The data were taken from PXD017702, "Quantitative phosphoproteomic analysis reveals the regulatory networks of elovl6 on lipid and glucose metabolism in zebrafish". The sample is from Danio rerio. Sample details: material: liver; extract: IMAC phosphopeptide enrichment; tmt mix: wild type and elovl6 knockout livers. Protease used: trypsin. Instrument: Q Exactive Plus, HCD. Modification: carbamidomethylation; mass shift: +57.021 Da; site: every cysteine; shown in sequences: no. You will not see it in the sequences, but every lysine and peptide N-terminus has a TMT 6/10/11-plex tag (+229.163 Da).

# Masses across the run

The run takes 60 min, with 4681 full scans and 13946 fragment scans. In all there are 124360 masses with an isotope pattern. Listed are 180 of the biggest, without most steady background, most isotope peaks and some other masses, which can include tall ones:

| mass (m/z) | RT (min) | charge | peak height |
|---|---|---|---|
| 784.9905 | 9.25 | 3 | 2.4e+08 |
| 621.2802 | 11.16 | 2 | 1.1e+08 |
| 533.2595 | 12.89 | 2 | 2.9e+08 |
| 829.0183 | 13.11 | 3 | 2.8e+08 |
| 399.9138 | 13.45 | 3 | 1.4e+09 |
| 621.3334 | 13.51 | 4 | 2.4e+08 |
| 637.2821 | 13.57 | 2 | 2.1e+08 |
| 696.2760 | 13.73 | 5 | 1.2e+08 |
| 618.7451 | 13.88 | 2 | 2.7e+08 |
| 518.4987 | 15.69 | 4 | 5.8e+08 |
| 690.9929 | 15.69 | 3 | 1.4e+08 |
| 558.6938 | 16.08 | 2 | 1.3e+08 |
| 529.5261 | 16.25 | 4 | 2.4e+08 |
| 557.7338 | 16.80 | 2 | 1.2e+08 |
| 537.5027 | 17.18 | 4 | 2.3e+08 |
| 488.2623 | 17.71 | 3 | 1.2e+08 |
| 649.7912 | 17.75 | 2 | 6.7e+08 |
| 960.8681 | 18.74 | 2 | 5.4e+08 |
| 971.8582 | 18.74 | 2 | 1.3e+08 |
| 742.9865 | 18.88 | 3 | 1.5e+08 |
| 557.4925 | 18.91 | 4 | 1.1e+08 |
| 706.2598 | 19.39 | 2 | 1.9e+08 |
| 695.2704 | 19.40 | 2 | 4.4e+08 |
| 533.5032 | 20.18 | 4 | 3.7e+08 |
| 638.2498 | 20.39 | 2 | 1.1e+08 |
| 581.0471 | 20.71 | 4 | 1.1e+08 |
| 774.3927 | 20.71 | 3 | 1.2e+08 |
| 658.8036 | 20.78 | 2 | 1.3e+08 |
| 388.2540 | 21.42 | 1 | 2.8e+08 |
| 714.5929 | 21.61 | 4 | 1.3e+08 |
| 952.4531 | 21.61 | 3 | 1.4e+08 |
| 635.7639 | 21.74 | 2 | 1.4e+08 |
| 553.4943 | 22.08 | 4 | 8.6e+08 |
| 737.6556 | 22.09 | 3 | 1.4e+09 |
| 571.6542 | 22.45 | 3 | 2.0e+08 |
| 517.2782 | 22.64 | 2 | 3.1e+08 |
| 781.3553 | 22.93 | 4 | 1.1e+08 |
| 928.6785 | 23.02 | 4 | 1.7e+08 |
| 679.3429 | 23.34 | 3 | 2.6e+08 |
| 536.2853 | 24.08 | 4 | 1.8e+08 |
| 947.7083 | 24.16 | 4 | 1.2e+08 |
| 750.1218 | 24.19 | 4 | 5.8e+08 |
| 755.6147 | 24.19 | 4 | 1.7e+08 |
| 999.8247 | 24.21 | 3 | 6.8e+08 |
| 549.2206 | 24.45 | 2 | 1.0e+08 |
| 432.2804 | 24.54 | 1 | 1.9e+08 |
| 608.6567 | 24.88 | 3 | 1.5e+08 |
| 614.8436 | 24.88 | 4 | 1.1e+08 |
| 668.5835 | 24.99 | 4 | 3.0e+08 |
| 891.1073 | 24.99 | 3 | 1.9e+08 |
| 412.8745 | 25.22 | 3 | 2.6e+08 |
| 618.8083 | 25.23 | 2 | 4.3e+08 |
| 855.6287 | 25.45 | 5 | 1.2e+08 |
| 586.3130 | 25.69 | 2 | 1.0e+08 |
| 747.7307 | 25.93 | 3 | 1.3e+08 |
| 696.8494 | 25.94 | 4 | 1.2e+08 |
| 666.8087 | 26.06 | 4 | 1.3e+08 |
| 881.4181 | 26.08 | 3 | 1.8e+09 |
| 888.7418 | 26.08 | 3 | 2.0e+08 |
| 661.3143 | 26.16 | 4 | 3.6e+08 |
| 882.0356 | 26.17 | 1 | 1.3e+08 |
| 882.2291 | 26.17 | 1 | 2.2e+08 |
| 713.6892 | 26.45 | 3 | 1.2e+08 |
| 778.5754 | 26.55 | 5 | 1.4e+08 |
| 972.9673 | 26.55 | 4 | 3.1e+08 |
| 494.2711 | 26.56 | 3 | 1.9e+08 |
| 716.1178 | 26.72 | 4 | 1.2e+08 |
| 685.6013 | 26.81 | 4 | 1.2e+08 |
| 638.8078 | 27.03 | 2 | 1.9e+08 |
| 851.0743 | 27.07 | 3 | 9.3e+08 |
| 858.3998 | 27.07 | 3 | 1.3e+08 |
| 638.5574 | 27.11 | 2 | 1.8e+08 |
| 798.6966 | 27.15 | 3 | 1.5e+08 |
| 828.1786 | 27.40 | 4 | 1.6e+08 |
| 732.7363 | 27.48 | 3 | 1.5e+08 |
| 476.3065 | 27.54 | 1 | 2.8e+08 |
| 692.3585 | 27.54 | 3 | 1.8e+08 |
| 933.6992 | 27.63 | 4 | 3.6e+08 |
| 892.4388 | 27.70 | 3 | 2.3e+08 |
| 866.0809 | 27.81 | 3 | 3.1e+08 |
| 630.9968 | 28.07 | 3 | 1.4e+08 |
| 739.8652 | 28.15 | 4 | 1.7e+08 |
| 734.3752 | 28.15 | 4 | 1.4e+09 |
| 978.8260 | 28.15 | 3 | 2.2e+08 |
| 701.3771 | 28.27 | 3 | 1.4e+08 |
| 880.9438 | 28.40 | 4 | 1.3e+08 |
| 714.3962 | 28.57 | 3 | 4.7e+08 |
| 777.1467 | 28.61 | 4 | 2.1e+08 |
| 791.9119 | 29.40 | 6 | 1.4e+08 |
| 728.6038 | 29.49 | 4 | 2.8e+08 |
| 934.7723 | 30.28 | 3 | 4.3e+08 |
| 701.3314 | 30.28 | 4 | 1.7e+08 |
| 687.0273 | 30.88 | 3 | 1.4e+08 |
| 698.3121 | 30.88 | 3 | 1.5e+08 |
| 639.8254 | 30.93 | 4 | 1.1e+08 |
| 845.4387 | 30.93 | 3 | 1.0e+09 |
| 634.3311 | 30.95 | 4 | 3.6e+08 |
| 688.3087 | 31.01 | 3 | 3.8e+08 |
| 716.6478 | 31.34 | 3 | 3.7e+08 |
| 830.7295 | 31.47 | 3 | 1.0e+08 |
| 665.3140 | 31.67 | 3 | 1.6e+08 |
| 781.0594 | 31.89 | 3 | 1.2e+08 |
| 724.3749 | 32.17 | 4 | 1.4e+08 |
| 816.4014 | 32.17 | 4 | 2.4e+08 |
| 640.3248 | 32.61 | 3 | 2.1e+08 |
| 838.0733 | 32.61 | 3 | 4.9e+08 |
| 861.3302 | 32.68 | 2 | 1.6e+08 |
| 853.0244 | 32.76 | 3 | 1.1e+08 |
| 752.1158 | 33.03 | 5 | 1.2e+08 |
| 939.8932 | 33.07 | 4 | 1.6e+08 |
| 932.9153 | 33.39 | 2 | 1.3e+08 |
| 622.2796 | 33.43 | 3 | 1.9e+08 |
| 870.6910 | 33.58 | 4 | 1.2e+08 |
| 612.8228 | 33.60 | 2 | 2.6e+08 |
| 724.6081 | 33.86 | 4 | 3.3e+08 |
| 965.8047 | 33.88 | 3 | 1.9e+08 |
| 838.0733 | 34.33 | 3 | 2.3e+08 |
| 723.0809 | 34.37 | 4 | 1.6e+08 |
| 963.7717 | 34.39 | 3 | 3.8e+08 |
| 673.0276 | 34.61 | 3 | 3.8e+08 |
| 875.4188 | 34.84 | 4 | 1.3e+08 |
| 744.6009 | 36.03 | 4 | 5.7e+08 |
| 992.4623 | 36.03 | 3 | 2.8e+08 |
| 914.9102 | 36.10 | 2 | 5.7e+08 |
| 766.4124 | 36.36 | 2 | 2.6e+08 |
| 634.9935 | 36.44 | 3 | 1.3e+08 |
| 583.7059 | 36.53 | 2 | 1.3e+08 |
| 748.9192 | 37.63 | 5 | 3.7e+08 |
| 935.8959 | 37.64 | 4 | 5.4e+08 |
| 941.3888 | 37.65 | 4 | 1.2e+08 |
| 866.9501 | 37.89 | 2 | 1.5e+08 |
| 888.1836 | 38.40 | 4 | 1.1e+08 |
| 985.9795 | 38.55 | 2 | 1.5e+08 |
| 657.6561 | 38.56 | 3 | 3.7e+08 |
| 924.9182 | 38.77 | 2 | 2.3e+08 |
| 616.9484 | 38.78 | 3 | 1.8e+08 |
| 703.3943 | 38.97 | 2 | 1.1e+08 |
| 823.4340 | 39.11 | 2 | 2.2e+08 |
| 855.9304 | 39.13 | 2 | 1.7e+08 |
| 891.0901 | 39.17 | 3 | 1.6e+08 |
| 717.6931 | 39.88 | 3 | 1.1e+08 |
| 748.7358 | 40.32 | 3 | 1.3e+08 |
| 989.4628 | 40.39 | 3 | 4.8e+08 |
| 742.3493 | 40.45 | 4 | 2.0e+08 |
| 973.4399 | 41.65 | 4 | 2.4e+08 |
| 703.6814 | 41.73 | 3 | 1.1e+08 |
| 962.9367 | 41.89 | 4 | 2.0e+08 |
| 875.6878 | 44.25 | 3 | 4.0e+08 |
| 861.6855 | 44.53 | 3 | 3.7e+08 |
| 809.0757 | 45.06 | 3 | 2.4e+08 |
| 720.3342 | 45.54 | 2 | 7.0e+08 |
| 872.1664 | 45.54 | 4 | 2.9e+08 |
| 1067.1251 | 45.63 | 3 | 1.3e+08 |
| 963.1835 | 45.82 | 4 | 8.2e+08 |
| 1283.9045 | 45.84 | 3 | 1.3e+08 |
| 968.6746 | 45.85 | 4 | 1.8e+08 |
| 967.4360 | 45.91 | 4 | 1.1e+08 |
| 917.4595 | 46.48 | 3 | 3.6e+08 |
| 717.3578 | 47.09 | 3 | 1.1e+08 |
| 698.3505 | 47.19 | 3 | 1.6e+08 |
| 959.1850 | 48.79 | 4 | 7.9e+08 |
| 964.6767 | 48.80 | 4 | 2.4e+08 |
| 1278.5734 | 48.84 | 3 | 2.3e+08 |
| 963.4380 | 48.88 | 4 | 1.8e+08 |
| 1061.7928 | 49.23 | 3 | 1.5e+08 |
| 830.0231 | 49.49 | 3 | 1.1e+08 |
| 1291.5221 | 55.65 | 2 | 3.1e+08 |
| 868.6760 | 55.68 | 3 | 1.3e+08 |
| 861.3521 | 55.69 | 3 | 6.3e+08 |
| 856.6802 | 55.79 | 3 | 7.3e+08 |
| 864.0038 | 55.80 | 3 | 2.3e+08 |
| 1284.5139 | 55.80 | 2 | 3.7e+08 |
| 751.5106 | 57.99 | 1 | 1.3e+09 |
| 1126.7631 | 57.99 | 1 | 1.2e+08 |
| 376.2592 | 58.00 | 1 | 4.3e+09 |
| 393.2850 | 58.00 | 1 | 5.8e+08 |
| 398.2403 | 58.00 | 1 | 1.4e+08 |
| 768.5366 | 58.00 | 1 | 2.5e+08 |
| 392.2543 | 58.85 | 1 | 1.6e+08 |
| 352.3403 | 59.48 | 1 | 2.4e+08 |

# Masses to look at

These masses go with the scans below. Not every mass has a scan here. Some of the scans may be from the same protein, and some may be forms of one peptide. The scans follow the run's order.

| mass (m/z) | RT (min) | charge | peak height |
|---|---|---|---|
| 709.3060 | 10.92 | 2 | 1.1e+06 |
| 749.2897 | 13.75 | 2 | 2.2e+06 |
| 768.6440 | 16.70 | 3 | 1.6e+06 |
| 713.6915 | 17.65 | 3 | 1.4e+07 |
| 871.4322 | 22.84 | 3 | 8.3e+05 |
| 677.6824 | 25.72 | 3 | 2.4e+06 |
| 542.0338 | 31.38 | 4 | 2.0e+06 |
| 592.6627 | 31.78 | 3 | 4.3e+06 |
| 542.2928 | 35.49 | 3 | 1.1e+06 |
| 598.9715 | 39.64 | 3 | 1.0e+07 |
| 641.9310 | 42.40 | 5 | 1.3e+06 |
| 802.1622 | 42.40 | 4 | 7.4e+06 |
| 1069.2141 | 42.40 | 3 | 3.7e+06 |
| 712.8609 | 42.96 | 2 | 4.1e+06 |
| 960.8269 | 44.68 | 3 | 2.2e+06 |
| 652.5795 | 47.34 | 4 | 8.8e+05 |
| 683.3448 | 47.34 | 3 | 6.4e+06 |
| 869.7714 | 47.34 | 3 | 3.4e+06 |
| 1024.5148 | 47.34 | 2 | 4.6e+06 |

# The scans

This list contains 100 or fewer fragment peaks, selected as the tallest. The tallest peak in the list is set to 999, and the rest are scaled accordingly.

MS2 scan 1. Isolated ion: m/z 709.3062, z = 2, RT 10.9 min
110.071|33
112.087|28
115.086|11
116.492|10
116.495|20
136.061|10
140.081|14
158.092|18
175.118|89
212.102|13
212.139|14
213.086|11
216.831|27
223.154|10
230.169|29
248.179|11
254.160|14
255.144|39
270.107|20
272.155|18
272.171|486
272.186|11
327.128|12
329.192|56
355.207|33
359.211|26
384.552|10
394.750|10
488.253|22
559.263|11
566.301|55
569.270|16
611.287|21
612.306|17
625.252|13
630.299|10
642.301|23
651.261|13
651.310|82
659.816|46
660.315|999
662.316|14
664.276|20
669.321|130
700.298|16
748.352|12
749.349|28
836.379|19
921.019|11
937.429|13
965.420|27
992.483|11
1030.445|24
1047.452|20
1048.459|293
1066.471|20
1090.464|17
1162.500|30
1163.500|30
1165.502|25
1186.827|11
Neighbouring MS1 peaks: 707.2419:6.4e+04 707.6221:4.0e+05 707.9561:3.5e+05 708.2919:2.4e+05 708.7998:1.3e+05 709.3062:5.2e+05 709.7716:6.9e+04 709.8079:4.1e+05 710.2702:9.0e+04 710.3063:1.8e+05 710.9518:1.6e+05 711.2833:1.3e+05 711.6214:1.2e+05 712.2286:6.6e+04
Explained peaks: 175.12 y1 | 272.17 y2 | 359.21 b1 | 488.25 b2 | 662.32 b4 | 749.35 b5 | 836.38 b6 | 965.42 b7 | 158.09 y1-NH3 | 254.16 y2-H2O | 255.14 y2-NH3 | 355.21 y3-H3PO4 | 1048.46 b8-H3PO4 | 937.43 a7 | 660.32 precursor-H3PO4^2 | 700.30 precursor-H2O^2 | 112.09 immonium R-NH3 | 230.17 tag ion
Proposed peptide: EESSSSET[Phospho]PR (almost certain)

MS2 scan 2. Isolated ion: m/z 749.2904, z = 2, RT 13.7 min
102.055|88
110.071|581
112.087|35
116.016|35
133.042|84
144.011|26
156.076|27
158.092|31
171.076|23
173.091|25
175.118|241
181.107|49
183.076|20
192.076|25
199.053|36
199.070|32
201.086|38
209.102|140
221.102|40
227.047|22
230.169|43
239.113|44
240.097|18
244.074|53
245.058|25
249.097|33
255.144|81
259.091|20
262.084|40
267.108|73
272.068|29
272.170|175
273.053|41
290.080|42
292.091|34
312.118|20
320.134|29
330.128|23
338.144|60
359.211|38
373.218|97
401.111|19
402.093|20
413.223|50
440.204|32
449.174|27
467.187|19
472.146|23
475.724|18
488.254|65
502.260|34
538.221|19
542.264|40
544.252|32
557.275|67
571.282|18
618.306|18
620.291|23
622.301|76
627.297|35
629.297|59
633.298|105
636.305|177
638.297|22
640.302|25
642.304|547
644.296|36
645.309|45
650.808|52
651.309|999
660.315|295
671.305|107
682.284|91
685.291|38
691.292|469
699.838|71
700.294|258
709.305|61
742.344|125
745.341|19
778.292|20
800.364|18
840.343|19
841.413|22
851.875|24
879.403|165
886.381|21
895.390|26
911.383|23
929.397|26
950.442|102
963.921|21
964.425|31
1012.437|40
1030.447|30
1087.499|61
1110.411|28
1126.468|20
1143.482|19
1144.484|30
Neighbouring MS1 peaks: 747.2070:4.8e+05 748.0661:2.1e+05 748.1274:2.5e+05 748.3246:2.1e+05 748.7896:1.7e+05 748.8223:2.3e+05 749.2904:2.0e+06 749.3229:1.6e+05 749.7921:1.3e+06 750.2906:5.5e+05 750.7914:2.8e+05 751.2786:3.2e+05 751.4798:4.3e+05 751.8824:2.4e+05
Against scan 1, the neutral mass is about 79.97 Da heavier. The peaks in common include that scan's b1, b2, y1 and y2.
Explained peaks: 175.12 y1 | 272.17 y2 | 373.22 y3 | 502.26 y4 | 359.21 b1 | 488.25 b2 | 158.09 y1-NH3 | 255.14 y2-NH3 | 571.28 y5-H3PO4 | 745.34 y7-H3PO4 | 557.28 b3-H3PO4 | 700.29 precursor-H3PO4^2 | 102.06 immonium E | 112.09 immonium R-NH3 | 230.17 tag ion
Proposed peptide: EES[Phospho]SSS[Phospho]ETPR (more likely than not); alternatively EES[Phospho]SS[Phospho]SETPR (less likely)

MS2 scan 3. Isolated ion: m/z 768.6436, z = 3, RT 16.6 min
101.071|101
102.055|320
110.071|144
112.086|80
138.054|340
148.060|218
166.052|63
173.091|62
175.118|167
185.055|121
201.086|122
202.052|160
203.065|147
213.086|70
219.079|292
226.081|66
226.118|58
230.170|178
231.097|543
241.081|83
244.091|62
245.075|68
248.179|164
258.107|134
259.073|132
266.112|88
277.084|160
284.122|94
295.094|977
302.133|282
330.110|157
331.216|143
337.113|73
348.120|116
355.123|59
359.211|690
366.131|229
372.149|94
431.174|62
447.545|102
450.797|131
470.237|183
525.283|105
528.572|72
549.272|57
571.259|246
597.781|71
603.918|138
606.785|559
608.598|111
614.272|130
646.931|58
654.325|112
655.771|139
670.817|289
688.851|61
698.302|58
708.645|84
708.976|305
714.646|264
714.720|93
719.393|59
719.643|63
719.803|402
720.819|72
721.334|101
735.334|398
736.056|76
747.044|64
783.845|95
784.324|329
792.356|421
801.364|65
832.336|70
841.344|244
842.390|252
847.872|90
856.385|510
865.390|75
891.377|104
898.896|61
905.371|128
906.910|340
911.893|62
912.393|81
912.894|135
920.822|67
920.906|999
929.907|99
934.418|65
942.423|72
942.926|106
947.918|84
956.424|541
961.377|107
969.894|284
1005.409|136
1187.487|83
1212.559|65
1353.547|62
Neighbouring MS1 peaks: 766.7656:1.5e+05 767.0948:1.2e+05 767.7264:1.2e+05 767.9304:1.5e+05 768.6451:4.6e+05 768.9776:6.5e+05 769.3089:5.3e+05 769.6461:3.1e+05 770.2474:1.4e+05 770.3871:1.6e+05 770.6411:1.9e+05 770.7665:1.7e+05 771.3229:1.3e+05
Explained peaks: 148.06 y1 | 295.09 y2 | 366.13 y3 | 359.21 b1 | 655.77 b9^2 | 719.80 b10^2 | 784.32 b11^2 | 841.34 b12^2 | 905.37 b13^2 | 969.89 b14^2 | 1005.41 b15^2 | 231.10 y2-CH4SO | 277.08 y2-H2O | 302.13 y3-CH4SO | 348.12 y3-H2O | 431.17 y4-CH4SO | 525.28 b3-H3PO4 | 654.33 b4-H3PO4 | 470.24 b6-H3PO4^2 | 549.27 b8-H3PO4^2 | 1212.56 b9-H3PO4 | 606.79 b9-H3PO4^2 | 670.82 b10-H3PO4^2 | 735.33 b11-H3PO4^2 | 792.36 b12-H3PO4^2 | 832.34 b12-H2O^2 | 856.39 b13-H3PO4^2 | 920.91 b14-H3PO4^2 | 961.38 b14-NH3^2 | 956.42 b15-H3PO4^2 | 331.22 a1 | 173.09 int EA-CO | 201.09 int EA | 219.08 int AM[Oxidation] | 244.09 int DQ | 258.11 int QE | 372.15 int QEN | 101.07 immonium Q | 102.06 immonium E | 112.09 immonium R-NH3 | 230.17 tag ion
Proposed peptide: EPS[Phospho]EERSADQENQEAM[Oxidation]E (more likely than not); alternatively EPSEERS[Phospho]ADQENQEAM[Oxidation]E (less likely)

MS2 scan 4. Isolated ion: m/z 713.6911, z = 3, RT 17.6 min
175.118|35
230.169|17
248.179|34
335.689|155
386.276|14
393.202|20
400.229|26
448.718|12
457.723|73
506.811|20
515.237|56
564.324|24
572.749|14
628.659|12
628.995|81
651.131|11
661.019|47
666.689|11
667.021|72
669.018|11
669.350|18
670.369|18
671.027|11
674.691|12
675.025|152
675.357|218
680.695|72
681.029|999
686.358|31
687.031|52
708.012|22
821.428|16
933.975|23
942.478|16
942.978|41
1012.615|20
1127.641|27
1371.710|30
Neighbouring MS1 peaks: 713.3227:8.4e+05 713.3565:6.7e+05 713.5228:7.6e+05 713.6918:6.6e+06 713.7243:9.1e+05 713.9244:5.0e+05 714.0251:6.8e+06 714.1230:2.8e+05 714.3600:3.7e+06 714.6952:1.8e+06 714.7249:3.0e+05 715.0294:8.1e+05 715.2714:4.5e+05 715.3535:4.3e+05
Explained peaks: no assignments
Proposed peptide: no peptide assigned

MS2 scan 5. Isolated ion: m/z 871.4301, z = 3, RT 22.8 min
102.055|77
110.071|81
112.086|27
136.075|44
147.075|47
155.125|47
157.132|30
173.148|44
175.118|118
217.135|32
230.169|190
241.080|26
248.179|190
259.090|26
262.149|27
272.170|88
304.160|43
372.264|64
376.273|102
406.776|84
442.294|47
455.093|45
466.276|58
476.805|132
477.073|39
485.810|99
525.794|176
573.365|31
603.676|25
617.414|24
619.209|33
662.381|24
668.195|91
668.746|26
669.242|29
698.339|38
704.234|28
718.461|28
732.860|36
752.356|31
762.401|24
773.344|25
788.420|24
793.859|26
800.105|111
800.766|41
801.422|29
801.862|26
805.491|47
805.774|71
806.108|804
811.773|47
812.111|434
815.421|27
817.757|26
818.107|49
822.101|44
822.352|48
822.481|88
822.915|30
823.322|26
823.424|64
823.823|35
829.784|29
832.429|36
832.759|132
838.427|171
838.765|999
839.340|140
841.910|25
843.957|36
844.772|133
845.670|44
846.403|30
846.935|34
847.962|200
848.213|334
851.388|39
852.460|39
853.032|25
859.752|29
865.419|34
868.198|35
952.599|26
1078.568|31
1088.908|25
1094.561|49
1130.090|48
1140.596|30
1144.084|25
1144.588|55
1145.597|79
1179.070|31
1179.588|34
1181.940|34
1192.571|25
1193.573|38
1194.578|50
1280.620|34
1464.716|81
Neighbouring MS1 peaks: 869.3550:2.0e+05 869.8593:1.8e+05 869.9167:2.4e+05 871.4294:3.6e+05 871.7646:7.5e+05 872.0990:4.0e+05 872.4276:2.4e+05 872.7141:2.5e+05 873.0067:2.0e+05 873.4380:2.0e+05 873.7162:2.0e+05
Explained peaks: 376.27 y1 | 617.41 y3 | 718.46 y4 | 805.49 y5 | 1094.56 y7 | 1280.62 y9 | 1464.72 y11 | 732.86 y11^2 | 372.26 b2^2 | 406.78 b3-H3PO4^2 | 442.29 b4-H3PO4^2 | 525.79 b5-H3PO4^2 | 838.77 precursor-H3PO4^3 | 865.42 precursor-H2O^3 | 102.06 immonium E | 112.09 immonium R-NH3 | 230.17 tag ion
Proposed peptide: KRS[Phospho]AS[Phospho]PSGECESTQLK (almost certain)

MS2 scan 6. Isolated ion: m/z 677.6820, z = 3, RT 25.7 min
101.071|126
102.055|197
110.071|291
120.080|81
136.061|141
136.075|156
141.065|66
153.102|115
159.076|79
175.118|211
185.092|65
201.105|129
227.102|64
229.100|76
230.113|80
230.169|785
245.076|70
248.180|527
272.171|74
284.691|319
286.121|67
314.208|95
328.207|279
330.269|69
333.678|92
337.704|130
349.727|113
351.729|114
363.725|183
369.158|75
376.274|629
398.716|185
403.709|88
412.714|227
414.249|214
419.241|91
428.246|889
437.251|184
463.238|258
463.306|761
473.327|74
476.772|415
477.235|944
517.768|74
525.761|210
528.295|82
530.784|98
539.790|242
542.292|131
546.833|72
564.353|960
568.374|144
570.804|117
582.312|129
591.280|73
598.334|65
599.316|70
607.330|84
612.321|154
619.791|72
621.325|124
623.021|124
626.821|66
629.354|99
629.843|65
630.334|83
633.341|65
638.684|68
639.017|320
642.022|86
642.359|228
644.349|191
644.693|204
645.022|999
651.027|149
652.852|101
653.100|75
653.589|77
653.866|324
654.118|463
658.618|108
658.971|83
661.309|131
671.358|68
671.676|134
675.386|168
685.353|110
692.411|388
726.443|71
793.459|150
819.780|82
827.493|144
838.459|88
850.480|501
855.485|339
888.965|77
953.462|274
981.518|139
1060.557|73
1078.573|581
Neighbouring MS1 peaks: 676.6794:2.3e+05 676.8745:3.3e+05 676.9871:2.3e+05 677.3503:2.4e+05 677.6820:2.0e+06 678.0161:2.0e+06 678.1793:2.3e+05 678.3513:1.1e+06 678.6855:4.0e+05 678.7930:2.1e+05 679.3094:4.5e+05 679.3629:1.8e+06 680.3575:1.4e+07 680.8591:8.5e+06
Explained peaks: 376.27 y1 | 463.31 y2 | 564.35 y3 | 692.41 y4 | 793.46 y5 | 850.48 y6 | 981.52 y7 | 1078.57 y8 | 539.79 y8^2 | 333.68 b3^2 | 412.71 b5^2 | 953.46 b6 | 477.24 b6^2 | 525.76 b7^2 | 591.28 b8^2 | 619.79 b9^2 | 675.39 y4-NH3 | 337.70 y4-H2O^2 | 1060.56 y8-H2O | 530.78 y8-H2O^2 | 568.37 b3-H3PO4 | 284.69 b3-H3PO4^2 | 328.21 b4-H3PO4^2 | 726.44 b5-H3PO4 | 363.73 b5-H3PO4^2 | 403.71 b5-H2O^2 | 855.49 b6-H3PO4 | 428.25 b6-H3PO4^2 | 476.77 b7-H3PO4^2 | 542.29 b8-H3PO4^2 | 570.80 b9-H3PO4^2 | 621.33 b10-H3PO4^2 | 661.31 b10-H2O^2 | 685.35 b11-H3PO4^2 | 645.02 precursor-H3PO4^3 | 671.68 precursor-H2O^3 | 141.07 int SA-H2O | 159.08 int SA | 201.11 int PM-CO | 227.10 int EP | 229.10 int PM | 230.11 int TQ | 286.12 int PMG | 101.07 immonium Q | 102.06 immonium E | 230.17 tag ion
Proposed peptide: RLS[Phospho]SAEPMGTQTSK (almost certain)

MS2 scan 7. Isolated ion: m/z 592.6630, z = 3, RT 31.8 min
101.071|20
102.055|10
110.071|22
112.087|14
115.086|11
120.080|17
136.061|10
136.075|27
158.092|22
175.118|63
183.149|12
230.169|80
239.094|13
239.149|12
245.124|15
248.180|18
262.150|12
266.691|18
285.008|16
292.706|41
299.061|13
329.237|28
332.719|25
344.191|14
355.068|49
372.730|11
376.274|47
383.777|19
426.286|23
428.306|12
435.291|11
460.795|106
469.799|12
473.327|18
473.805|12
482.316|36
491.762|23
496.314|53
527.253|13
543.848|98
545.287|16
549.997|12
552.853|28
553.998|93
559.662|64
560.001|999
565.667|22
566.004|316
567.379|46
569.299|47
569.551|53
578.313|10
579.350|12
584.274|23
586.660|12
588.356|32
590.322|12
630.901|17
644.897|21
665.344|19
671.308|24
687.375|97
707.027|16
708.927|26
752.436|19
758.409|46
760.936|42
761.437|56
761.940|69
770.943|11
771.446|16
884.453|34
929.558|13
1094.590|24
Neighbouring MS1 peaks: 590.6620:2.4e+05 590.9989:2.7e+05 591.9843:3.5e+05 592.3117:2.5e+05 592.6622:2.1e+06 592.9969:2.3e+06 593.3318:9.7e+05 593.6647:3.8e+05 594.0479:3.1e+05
Explained peaks: 175.12 y1 | 262.15 y2 | 590.32 y5 | 687.38 y6 | 344.19 y6^2 | 758.41 y7 | 329.24 b1 | 428.31 b2 | 292.71 b3^2 | 426.29 b6^2 | 158.09 y1-NH3 | 245.12 y2-NH3 | 884.45 y9-H3PO4 | 1094.59 y11-H3PO4 | 567.38 b3-NH3 | 332.72 b4-NH3^2 | 460.80 b7-H3PO4^2 | 496.31 b8-H3PO4^2 | 588.36 b10-H3PO4^2 | 644.90 b11-H3PO4^2 | 708.93 b12-H3PO4^2 | 752.44 b13-H3PO4^2 | 560.00 precursor-H3PO4^3 | 586.66 precursor-H2O^3 | 101.07 immonium Q | 112.09 immonium R-NH3 | 230.17 tag ion
Proposed peptide: VVRPLGS[Phospho]APSLQSR (almost certain)

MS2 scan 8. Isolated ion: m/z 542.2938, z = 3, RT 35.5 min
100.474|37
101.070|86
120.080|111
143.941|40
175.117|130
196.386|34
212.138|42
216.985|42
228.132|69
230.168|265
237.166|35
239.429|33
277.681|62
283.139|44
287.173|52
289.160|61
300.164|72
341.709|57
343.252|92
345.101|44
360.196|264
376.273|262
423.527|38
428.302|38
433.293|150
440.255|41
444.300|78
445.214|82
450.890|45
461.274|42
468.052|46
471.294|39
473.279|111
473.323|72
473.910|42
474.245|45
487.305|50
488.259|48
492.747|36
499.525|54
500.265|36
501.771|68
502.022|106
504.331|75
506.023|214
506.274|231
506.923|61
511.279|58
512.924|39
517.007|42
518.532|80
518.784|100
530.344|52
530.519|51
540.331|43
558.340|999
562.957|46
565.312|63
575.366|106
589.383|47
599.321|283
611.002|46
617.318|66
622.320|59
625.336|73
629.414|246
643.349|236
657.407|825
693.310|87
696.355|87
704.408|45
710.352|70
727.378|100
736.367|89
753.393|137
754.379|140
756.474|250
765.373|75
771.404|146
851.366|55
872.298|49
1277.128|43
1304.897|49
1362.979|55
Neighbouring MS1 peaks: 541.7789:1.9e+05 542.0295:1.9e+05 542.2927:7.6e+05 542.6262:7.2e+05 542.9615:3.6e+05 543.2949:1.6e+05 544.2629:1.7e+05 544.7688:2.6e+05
Explained peaks: 175.12 y1 | 289.16 y2 | 360.20 y3 | 473.28 y4 | 343.25 b1 | 444.30 b2 | 558.34 b3 | 657.41 b4 | 756.47 b5 | 643.35 y6-H3PO4 | 771.40 y7-H3PO4 | 851.37 y7-H2O | 540.33 b3-H2O | 530.34 a3 | 629.41 a4 | 101.07 immonium Q | 230.17 tag ion
Proposed peptide: LTNVVQTS[Phospho]LANR (more likely than not); alternatively LTNVVQT[Phospho]SLANR (less likely)

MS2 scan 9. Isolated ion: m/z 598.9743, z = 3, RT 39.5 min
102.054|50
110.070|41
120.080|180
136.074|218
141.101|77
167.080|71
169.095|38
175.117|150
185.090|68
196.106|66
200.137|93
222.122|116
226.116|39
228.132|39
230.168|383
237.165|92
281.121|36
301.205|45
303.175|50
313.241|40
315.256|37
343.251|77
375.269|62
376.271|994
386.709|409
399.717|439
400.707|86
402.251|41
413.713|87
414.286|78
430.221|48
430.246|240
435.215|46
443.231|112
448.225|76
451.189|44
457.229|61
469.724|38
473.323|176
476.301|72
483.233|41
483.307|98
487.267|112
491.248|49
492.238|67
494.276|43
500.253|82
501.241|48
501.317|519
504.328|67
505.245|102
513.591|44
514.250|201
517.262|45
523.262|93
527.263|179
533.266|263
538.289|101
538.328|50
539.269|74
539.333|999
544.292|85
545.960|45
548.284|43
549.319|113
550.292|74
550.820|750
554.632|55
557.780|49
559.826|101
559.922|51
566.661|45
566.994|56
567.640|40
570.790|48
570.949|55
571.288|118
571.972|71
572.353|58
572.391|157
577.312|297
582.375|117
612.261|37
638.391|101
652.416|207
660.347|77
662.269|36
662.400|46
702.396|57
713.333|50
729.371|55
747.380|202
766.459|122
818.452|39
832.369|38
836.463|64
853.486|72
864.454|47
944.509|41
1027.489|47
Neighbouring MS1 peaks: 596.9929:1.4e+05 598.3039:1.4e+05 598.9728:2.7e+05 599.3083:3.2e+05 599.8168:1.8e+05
Explained peaks: 376.27 y1 | 539.33 y2 | 652.42 y3 | 766.46 y4 | 853.49 y5 | 301.21 b1 | 430.25 b2 | 577.31 b3 | 836.46 y5-NH3 | 660.35 b4-H2O | 747.38 b5-H3PO4 | 402.25 a2 | 549.32 a3 | 102.05 immonium E | 120.08 immonium F | 136.07 immonium Y | 230.17 tag ion
Proposed peptide: AEFTS[Phospho]PSNLYK (more likely than not); alternatively AEFT[Phospho]SPSNLYK (less likely)

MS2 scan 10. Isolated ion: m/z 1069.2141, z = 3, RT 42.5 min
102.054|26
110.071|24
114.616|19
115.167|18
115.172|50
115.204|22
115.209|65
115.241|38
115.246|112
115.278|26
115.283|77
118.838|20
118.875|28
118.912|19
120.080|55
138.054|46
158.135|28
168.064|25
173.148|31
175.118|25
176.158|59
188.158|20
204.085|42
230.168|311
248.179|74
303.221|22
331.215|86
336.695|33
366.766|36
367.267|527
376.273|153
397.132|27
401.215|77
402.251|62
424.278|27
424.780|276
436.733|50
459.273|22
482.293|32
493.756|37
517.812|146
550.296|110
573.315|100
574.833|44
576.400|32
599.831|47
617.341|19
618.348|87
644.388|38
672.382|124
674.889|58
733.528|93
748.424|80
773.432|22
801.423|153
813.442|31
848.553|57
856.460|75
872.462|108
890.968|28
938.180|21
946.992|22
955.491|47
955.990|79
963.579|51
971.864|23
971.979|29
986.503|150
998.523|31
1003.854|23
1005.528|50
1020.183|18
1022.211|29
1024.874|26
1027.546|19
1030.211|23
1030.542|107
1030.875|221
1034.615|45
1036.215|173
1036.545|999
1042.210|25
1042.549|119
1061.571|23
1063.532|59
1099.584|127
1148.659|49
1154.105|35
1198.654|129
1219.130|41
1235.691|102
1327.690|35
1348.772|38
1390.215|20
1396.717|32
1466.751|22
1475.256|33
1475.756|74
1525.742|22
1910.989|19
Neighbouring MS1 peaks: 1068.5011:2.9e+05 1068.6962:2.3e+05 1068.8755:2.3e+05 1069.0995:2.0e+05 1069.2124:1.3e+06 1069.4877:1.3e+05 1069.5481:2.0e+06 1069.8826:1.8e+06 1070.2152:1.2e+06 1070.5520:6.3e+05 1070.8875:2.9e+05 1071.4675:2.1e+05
Explained peaks: 376.27 y1 | 733.53 y2 | 367.27 y2^2 | 848.55 y3 | 424.78 y3^2 | 963.58 y4 | 482.29 y4^2 | 1034.62 y5 | 517.81 y5^2 | 1148.66 y6 | 574.83 y6^2 | 1235.69 y7 | 618.35 y7^2 | 1348.77 y8 | 674.89 y8^2 | 748.42 y9^2 | 856.46 y11^2 | 331.22 b1 | 402.25 b2 | 459.27 b3 | 573.32 b4 | 672.38 b5 | 801.42 b6 | 872.46 b7 | 986.50 b8 | 1099.58 b9 | 1198.65 b10 | 1327.69 b11 | 890.97 y12-H3PO4^2 | 955.49 y13-H3PO4^2 | 1061.57 y15-H3PO4^2 | 1154.11 y17-H3PO4^2 | 1396.72 b12-H3PO4 | 303.22 a1 | 644.39 a5 | 773.43 a6 | 1036.55 precursor-H3PO4^3 | 1063.53 precursor-NH3^3 | 102.05 immonium E | 120.08 immonium F | 230.17 tag ion | 955.99 y13-H3PO4^2 M+1
Proposed peptide: TAGNVEANLVES[Phospho]SEFLSNADDKK (highly likely); alternatively TAGNVEANLVESS[Phospho]EFLSNADDKK (less likely)

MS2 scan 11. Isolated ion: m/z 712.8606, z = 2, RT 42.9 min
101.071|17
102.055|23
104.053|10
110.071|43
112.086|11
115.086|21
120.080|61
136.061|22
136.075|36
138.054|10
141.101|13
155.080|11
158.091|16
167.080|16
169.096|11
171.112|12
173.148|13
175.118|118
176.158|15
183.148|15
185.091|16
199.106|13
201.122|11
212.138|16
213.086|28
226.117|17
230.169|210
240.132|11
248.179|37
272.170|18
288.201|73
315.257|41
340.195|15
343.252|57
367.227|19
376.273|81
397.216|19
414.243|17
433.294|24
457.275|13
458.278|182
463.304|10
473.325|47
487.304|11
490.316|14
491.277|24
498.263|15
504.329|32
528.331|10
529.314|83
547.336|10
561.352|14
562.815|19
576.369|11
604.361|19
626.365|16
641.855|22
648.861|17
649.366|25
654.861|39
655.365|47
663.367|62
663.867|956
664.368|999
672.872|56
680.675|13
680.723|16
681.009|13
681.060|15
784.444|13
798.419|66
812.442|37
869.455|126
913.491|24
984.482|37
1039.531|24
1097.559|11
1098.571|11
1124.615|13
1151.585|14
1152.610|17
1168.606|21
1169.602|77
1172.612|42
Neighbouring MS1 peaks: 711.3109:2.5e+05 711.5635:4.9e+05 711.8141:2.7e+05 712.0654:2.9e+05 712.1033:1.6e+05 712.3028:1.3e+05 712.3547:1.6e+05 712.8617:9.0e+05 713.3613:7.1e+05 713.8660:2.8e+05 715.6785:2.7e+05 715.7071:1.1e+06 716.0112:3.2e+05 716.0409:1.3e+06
Explained peaks: 175.12 y1 | 288.20 y2 | 343.25 b1 | 458.28 b2 | 529.31 b3 | 626.37 b4 | 812.44 b5 | 913.49 b6 | 158.09 y1-NH3 | 414.24 y4-H3PO4 | 798.42 y7-H3PO4 | 869.46 y8-H3PO4 | 984.48 y9-H3PO4 | 1039.53 b8-H3PO4 | 1152.61 b9-H3PO4 | 315.26 a1 | 784.44 a5 | 663.87 precursor-H3PO4^2 | 141.10 int AP-CO | 169.10 int AP | 112.09 immonium R-NH3 | 230.17 tag ion | 664.37 precursor-H3PO4^2 M+1
Proposed peptide: LDAPWTGS[Phospho]LR (almost certain)

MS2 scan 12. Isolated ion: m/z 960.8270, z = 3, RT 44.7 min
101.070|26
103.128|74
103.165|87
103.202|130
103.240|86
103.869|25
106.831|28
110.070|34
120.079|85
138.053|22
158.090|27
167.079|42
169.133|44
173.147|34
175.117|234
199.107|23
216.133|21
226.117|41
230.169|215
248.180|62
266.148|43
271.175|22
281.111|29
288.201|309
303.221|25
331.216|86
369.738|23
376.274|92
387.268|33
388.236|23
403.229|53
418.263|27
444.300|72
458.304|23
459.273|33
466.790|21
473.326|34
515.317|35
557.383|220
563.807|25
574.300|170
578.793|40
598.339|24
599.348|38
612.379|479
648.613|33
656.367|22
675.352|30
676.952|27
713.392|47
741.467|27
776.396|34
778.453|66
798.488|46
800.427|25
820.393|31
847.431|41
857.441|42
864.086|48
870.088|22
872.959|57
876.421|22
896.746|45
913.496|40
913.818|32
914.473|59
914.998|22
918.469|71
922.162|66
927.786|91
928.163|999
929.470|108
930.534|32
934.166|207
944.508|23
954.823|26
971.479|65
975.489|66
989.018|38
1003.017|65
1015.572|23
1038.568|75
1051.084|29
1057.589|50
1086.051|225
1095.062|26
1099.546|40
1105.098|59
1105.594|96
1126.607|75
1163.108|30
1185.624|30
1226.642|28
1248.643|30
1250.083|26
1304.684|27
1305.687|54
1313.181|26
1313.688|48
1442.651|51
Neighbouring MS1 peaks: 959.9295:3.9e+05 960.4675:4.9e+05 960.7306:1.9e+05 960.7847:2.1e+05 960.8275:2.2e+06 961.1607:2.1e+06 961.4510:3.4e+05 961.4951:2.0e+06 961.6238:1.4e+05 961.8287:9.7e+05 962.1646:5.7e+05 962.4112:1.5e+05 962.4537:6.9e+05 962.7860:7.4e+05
Explained peaks: 175.12 y1 | 288.20 y2 | 387.27 y3 | 458.30 y4 | 612.38 y6 | 876.42 y8 | 331.22 b1 | 388.24 b2 | 459.27 b3 | 574.30 b4 | 675.35 b5 | 776.40 b6 | 847.43 b7 | 918.47 b8 | 975.49 b9 | 1185.62 b11 | 872.96 b15^2 | 1003.02 b17^2 | 158.09 y1-NH3 | 271.18 y2-NH3 | 778.45 y8-H3PO4 | 1038.57 y10-H3PO4 | 1105.10 y21-H3PO4^2 | 1226.64 y24-H3PO4^2 | 1086.05 b19-H3PO4^2 | 1304.68 b24-H3PO4^2 | 303.22 a1 | 928.16 precursor-H3PO4^3 | 954.82 precursor-H2O^3 | 226.12 int AGP | 101.07 immonium Q | 120.08 immonium F | 230.17 tag ion | 1105.59 y21-H3PO4^2 M+1
Proposed peptide: TGADTTAAGPLFQQRPYPS[Phospho]PGAVLR (almost certain)

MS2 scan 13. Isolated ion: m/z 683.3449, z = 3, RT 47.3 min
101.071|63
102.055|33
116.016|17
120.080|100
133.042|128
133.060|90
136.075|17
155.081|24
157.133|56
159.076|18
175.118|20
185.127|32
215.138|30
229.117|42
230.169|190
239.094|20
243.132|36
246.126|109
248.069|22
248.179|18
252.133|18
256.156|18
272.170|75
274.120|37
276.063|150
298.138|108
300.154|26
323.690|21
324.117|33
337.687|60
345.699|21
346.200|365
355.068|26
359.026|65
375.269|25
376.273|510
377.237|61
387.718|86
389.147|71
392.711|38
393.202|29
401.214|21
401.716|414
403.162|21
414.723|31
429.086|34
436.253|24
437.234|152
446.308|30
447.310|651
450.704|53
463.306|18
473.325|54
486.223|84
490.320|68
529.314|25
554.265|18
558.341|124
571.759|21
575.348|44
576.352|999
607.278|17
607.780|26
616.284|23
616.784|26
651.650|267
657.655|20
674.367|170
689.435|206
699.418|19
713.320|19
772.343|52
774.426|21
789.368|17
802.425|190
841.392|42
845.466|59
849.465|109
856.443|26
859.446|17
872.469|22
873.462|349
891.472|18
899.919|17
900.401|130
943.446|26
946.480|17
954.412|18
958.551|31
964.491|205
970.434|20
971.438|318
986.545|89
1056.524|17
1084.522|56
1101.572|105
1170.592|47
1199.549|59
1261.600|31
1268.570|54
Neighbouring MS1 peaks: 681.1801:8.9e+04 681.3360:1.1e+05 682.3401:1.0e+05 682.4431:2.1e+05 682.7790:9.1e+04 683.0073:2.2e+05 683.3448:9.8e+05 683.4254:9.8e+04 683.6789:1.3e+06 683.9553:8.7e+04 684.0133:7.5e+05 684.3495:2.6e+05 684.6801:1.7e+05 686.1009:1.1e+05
Explained peaks: 376.27 y1 | 447.31 y2 | 576.35 y3 | 689.44 y4 | 849.47 y5 | 964.49 y6 | 377.24 b1 | 490.32 b2 | 772.34 b4 | 900.40 b5 | 971.44 b6 | 1084.52 b7 | 1199.55 b8 | 558.34 y3-H2O | 946.48 y6-H2O | 674.37 b4-H3PO4 | 802.43 b5-H3PO4 | 873.46 b6-H3PO4 | 954.41 b6-NH3 | 986.55 b7-H3PO4 | 1101.57 b8-H3PO4 | 1261.60 b9-H3PO4 | 943.45 a6 | 1056.52 a7 | 157.13 int AI-CO | 185.13 int AI | 215.14 int IE-CO | 229.12 int ID | 243.13 int IE | 246.13 int CI-CO | 248.07 int DC-CO | 274.12 int CI | 276.06 int DC | 300.15 int AID | 389.15 int IDC | 403.16 int CIE | 101.07 immonium Q | 102.06 immonium E | 120.08 immonium F | 133.04 immonium C(cam) | 230.17 tag ion
Proposed peptide: FIS[Phospho]DQAIDCIEAK (almost certain)

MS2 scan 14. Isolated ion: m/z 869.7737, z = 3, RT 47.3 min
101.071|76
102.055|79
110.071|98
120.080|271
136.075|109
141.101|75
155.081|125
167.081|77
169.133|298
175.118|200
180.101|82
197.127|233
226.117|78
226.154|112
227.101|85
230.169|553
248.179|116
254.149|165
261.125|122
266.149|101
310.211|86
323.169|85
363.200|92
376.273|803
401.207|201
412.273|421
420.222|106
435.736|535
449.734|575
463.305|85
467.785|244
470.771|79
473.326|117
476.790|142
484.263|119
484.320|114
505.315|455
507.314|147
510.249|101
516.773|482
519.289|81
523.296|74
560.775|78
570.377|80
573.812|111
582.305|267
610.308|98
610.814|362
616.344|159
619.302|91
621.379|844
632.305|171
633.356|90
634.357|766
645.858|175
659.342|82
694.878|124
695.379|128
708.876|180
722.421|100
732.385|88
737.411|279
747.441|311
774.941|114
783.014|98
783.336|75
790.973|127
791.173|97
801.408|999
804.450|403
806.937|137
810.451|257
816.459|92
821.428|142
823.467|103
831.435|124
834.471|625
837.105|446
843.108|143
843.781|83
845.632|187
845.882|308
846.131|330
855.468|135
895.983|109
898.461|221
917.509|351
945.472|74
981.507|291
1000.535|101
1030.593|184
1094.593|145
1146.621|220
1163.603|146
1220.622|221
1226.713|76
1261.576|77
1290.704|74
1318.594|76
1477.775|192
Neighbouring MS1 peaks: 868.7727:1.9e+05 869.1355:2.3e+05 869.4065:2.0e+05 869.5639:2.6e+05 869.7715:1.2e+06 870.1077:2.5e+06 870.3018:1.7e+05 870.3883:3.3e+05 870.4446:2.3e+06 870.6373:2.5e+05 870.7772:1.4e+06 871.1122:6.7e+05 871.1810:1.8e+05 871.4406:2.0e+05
Explained peaks: 175.12 y1 | 484.32 y4 | 621.38 y5 | 1146.62 y10 | 573.81 y10^2 | 1477.78 y13 | 510.25 b2 | 1000.54 y18-H3PO4^2 | 412.27 b2-H3PO4 | 516.77 b7-H3PO4^2 | 837.11 precursor-H3PO4^3 | 102.06 immonium E | 110.07 immonium H | 120.08 immonium F | 230.17 tag ion
Proposed peptide: LS[Phospho]PSRLS[Phospho]PSFPEALDHPLVR (more likely than not); alternatively LS[Phospho]PS[Phospho]RLSPSFPEALDHPLVR (less likely)

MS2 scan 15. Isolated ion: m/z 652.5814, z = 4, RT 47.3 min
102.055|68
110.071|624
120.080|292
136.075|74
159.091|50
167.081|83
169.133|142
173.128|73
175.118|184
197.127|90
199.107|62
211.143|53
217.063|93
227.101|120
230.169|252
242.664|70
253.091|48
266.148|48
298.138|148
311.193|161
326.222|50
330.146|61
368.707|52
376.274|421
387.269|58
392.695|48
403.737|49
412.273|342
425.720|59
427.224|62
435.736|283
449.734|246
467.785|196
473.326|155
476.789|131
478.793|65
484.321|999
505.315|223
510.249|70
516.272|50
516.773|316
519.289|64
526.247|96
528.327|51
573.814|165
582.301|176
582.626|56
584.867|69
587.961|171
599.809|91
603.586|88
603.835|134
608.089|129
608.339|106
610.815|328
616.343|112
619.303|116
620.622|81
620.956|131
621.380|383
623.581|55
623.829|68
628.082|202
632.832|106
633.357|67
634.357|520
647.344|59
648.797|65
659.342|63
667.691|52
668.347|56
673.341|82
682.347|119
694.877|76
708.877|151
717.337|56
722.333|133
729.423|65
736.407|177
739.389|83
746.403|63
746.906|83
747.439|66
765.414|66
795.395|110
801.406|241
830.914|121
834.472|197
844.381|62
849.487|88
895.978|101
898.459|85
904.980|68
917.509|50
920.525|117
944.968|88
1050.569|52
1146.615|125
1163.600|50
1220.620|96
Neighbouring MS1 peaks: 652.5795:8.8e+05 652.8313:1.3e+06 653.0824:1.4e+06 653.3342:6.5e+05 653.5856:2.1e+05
Explained peaks: 175.12 y1 | 387.27 y3 | 484.32 y4 | 242.66 y4^2 | 621.38 y5 | 311.19 y5^2 | 736.41 y6 | 368.71 y6^2 | 849.49 y7 | 920.53 y8 | 1146.62 y10 | 573.81 y10^2 | 647.34 y11^2 | 739.39 y13^2 | 510.25 b2 | 425.72 b5^2 | 844.38 b12^2 | 412.27 b2-H3PO4 | 516.77 b7-H3PO4^2 | 648.80 b9-H2O^2 | 682.35 b10-H3PO4^2 | 722.33 b10-H2O^2 | 795.40 b12-H3PO4^2 | 830.91 b13-H3PO4^2 | 944.97 b15-H3PO4^2 | 628.08 precursor-H3PO4^4 | 298.14 int PEA | 526.25 int PEALD | 102.06 immonium E | 110.07 immonium H | 120.08 immonium F | 230.17 tag ion
Proposed peptide: LS[Phospho]PSRLS[Phospho]PSFPEALDHPLVR (highly likely)

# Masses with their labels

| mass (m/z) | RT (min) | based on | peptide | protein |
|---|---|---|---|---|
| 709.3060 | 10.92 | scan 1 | EESSSSET[Phospho]PR | svild |
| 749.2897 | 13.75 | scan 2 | EES[Phospho]SSS[Phospho]ETPR (site uncertain) | svild |
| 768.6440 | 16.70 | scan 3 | EPS[Phospho]EERSADQENQEAM[Oxidation]E (site uncertain) | fip1l1 |
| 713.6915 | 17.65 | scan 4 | unknown | - |
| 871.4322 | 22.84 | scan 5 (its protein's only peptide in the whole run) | KRS[Phospho]AS[Phospho]PSGECESTQLK | tspy (rests on one peptide) |
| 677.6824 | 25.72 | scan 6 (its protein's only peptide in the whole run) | RLS[Phospho]SAEPMGTQTSK | macf1a (rests on one peptide) |
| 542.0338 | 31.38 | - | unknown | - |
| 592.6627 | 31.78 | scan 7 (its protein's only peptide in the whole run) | VVRPLGS[Phospho]APSLQSR | pex16 (rests on one peptide) |
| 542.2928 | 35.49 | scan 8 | LTNVVQTS[Phospho]LANR (site uncertain) | svild |
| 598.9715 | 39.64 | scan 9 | AEFTS[Phospho]PSNLYK (site uncertain) | fip1l1 |
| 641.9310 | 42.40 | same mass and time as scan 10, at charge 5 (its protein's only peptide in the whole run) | TAGNVEANLVES[Phospho]SEFLSNADDKK (site uncertain) | slc38a3a (rests on one peptide) |
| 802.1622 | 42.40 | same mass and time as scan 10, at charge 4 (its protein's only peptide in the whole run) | TAGNVEANLVES[Phospho]SEFLSNADDKK (site uncertain) | slc38a3a (rests on one peptide) |
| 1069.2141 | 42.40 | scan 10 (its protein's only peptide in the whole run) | TAGNVEANLVES[Phospho]SEFLSNADDKK (site uncertain) | slc38a3a (rests on one peptide) |
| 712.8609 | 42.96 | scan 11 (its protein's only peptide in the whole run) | LDAPWTGS[Phospho]LR | hspb8 (rests on one peptide) |
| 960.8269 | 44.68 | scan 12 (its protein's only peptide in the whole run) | TGADTTAAGPLFQQRPYPS[Phospho]PGAVLR | pqbp1 (rests on one peptide) |
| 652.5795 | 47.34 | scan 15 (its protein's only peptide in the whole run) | LS[Phospho]PSRLS[Phospho]PSFPEALDHPLVR | mex3c (rests on one peptide) |
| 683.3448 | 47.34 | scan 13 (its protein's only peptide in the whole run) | FIS[Phospho]DQAIDCIEAK | rgs3b (rests on one peptide) |
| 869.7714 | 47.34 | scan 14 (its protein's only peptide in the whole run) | LS[Phospho]PSRLS[Phospho]PSFPEALDHPLVR (site uncertain) | mex3c (rests on one peptide) |
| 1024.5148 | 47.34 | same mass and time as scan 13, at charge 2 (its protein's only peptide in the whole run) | FIS[Phospho]DQAIDCIEAK | rgs3b (rests on one peptide) |

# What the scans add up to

- Scans 1, 2 and 8: 2 peptides of Supervillin isoform X1 (svild, A0AC58GXG4). These scans cover residues 327-336 and 393-404 of its 1460 residues.
- Scans 3 and 9: 2 peptides of Pre-mRNA 3'-end-processing factor FIP1 (fip1l1, Q5XJD3). These scans cover residues 243-253 and 554-570 of its 570 residues.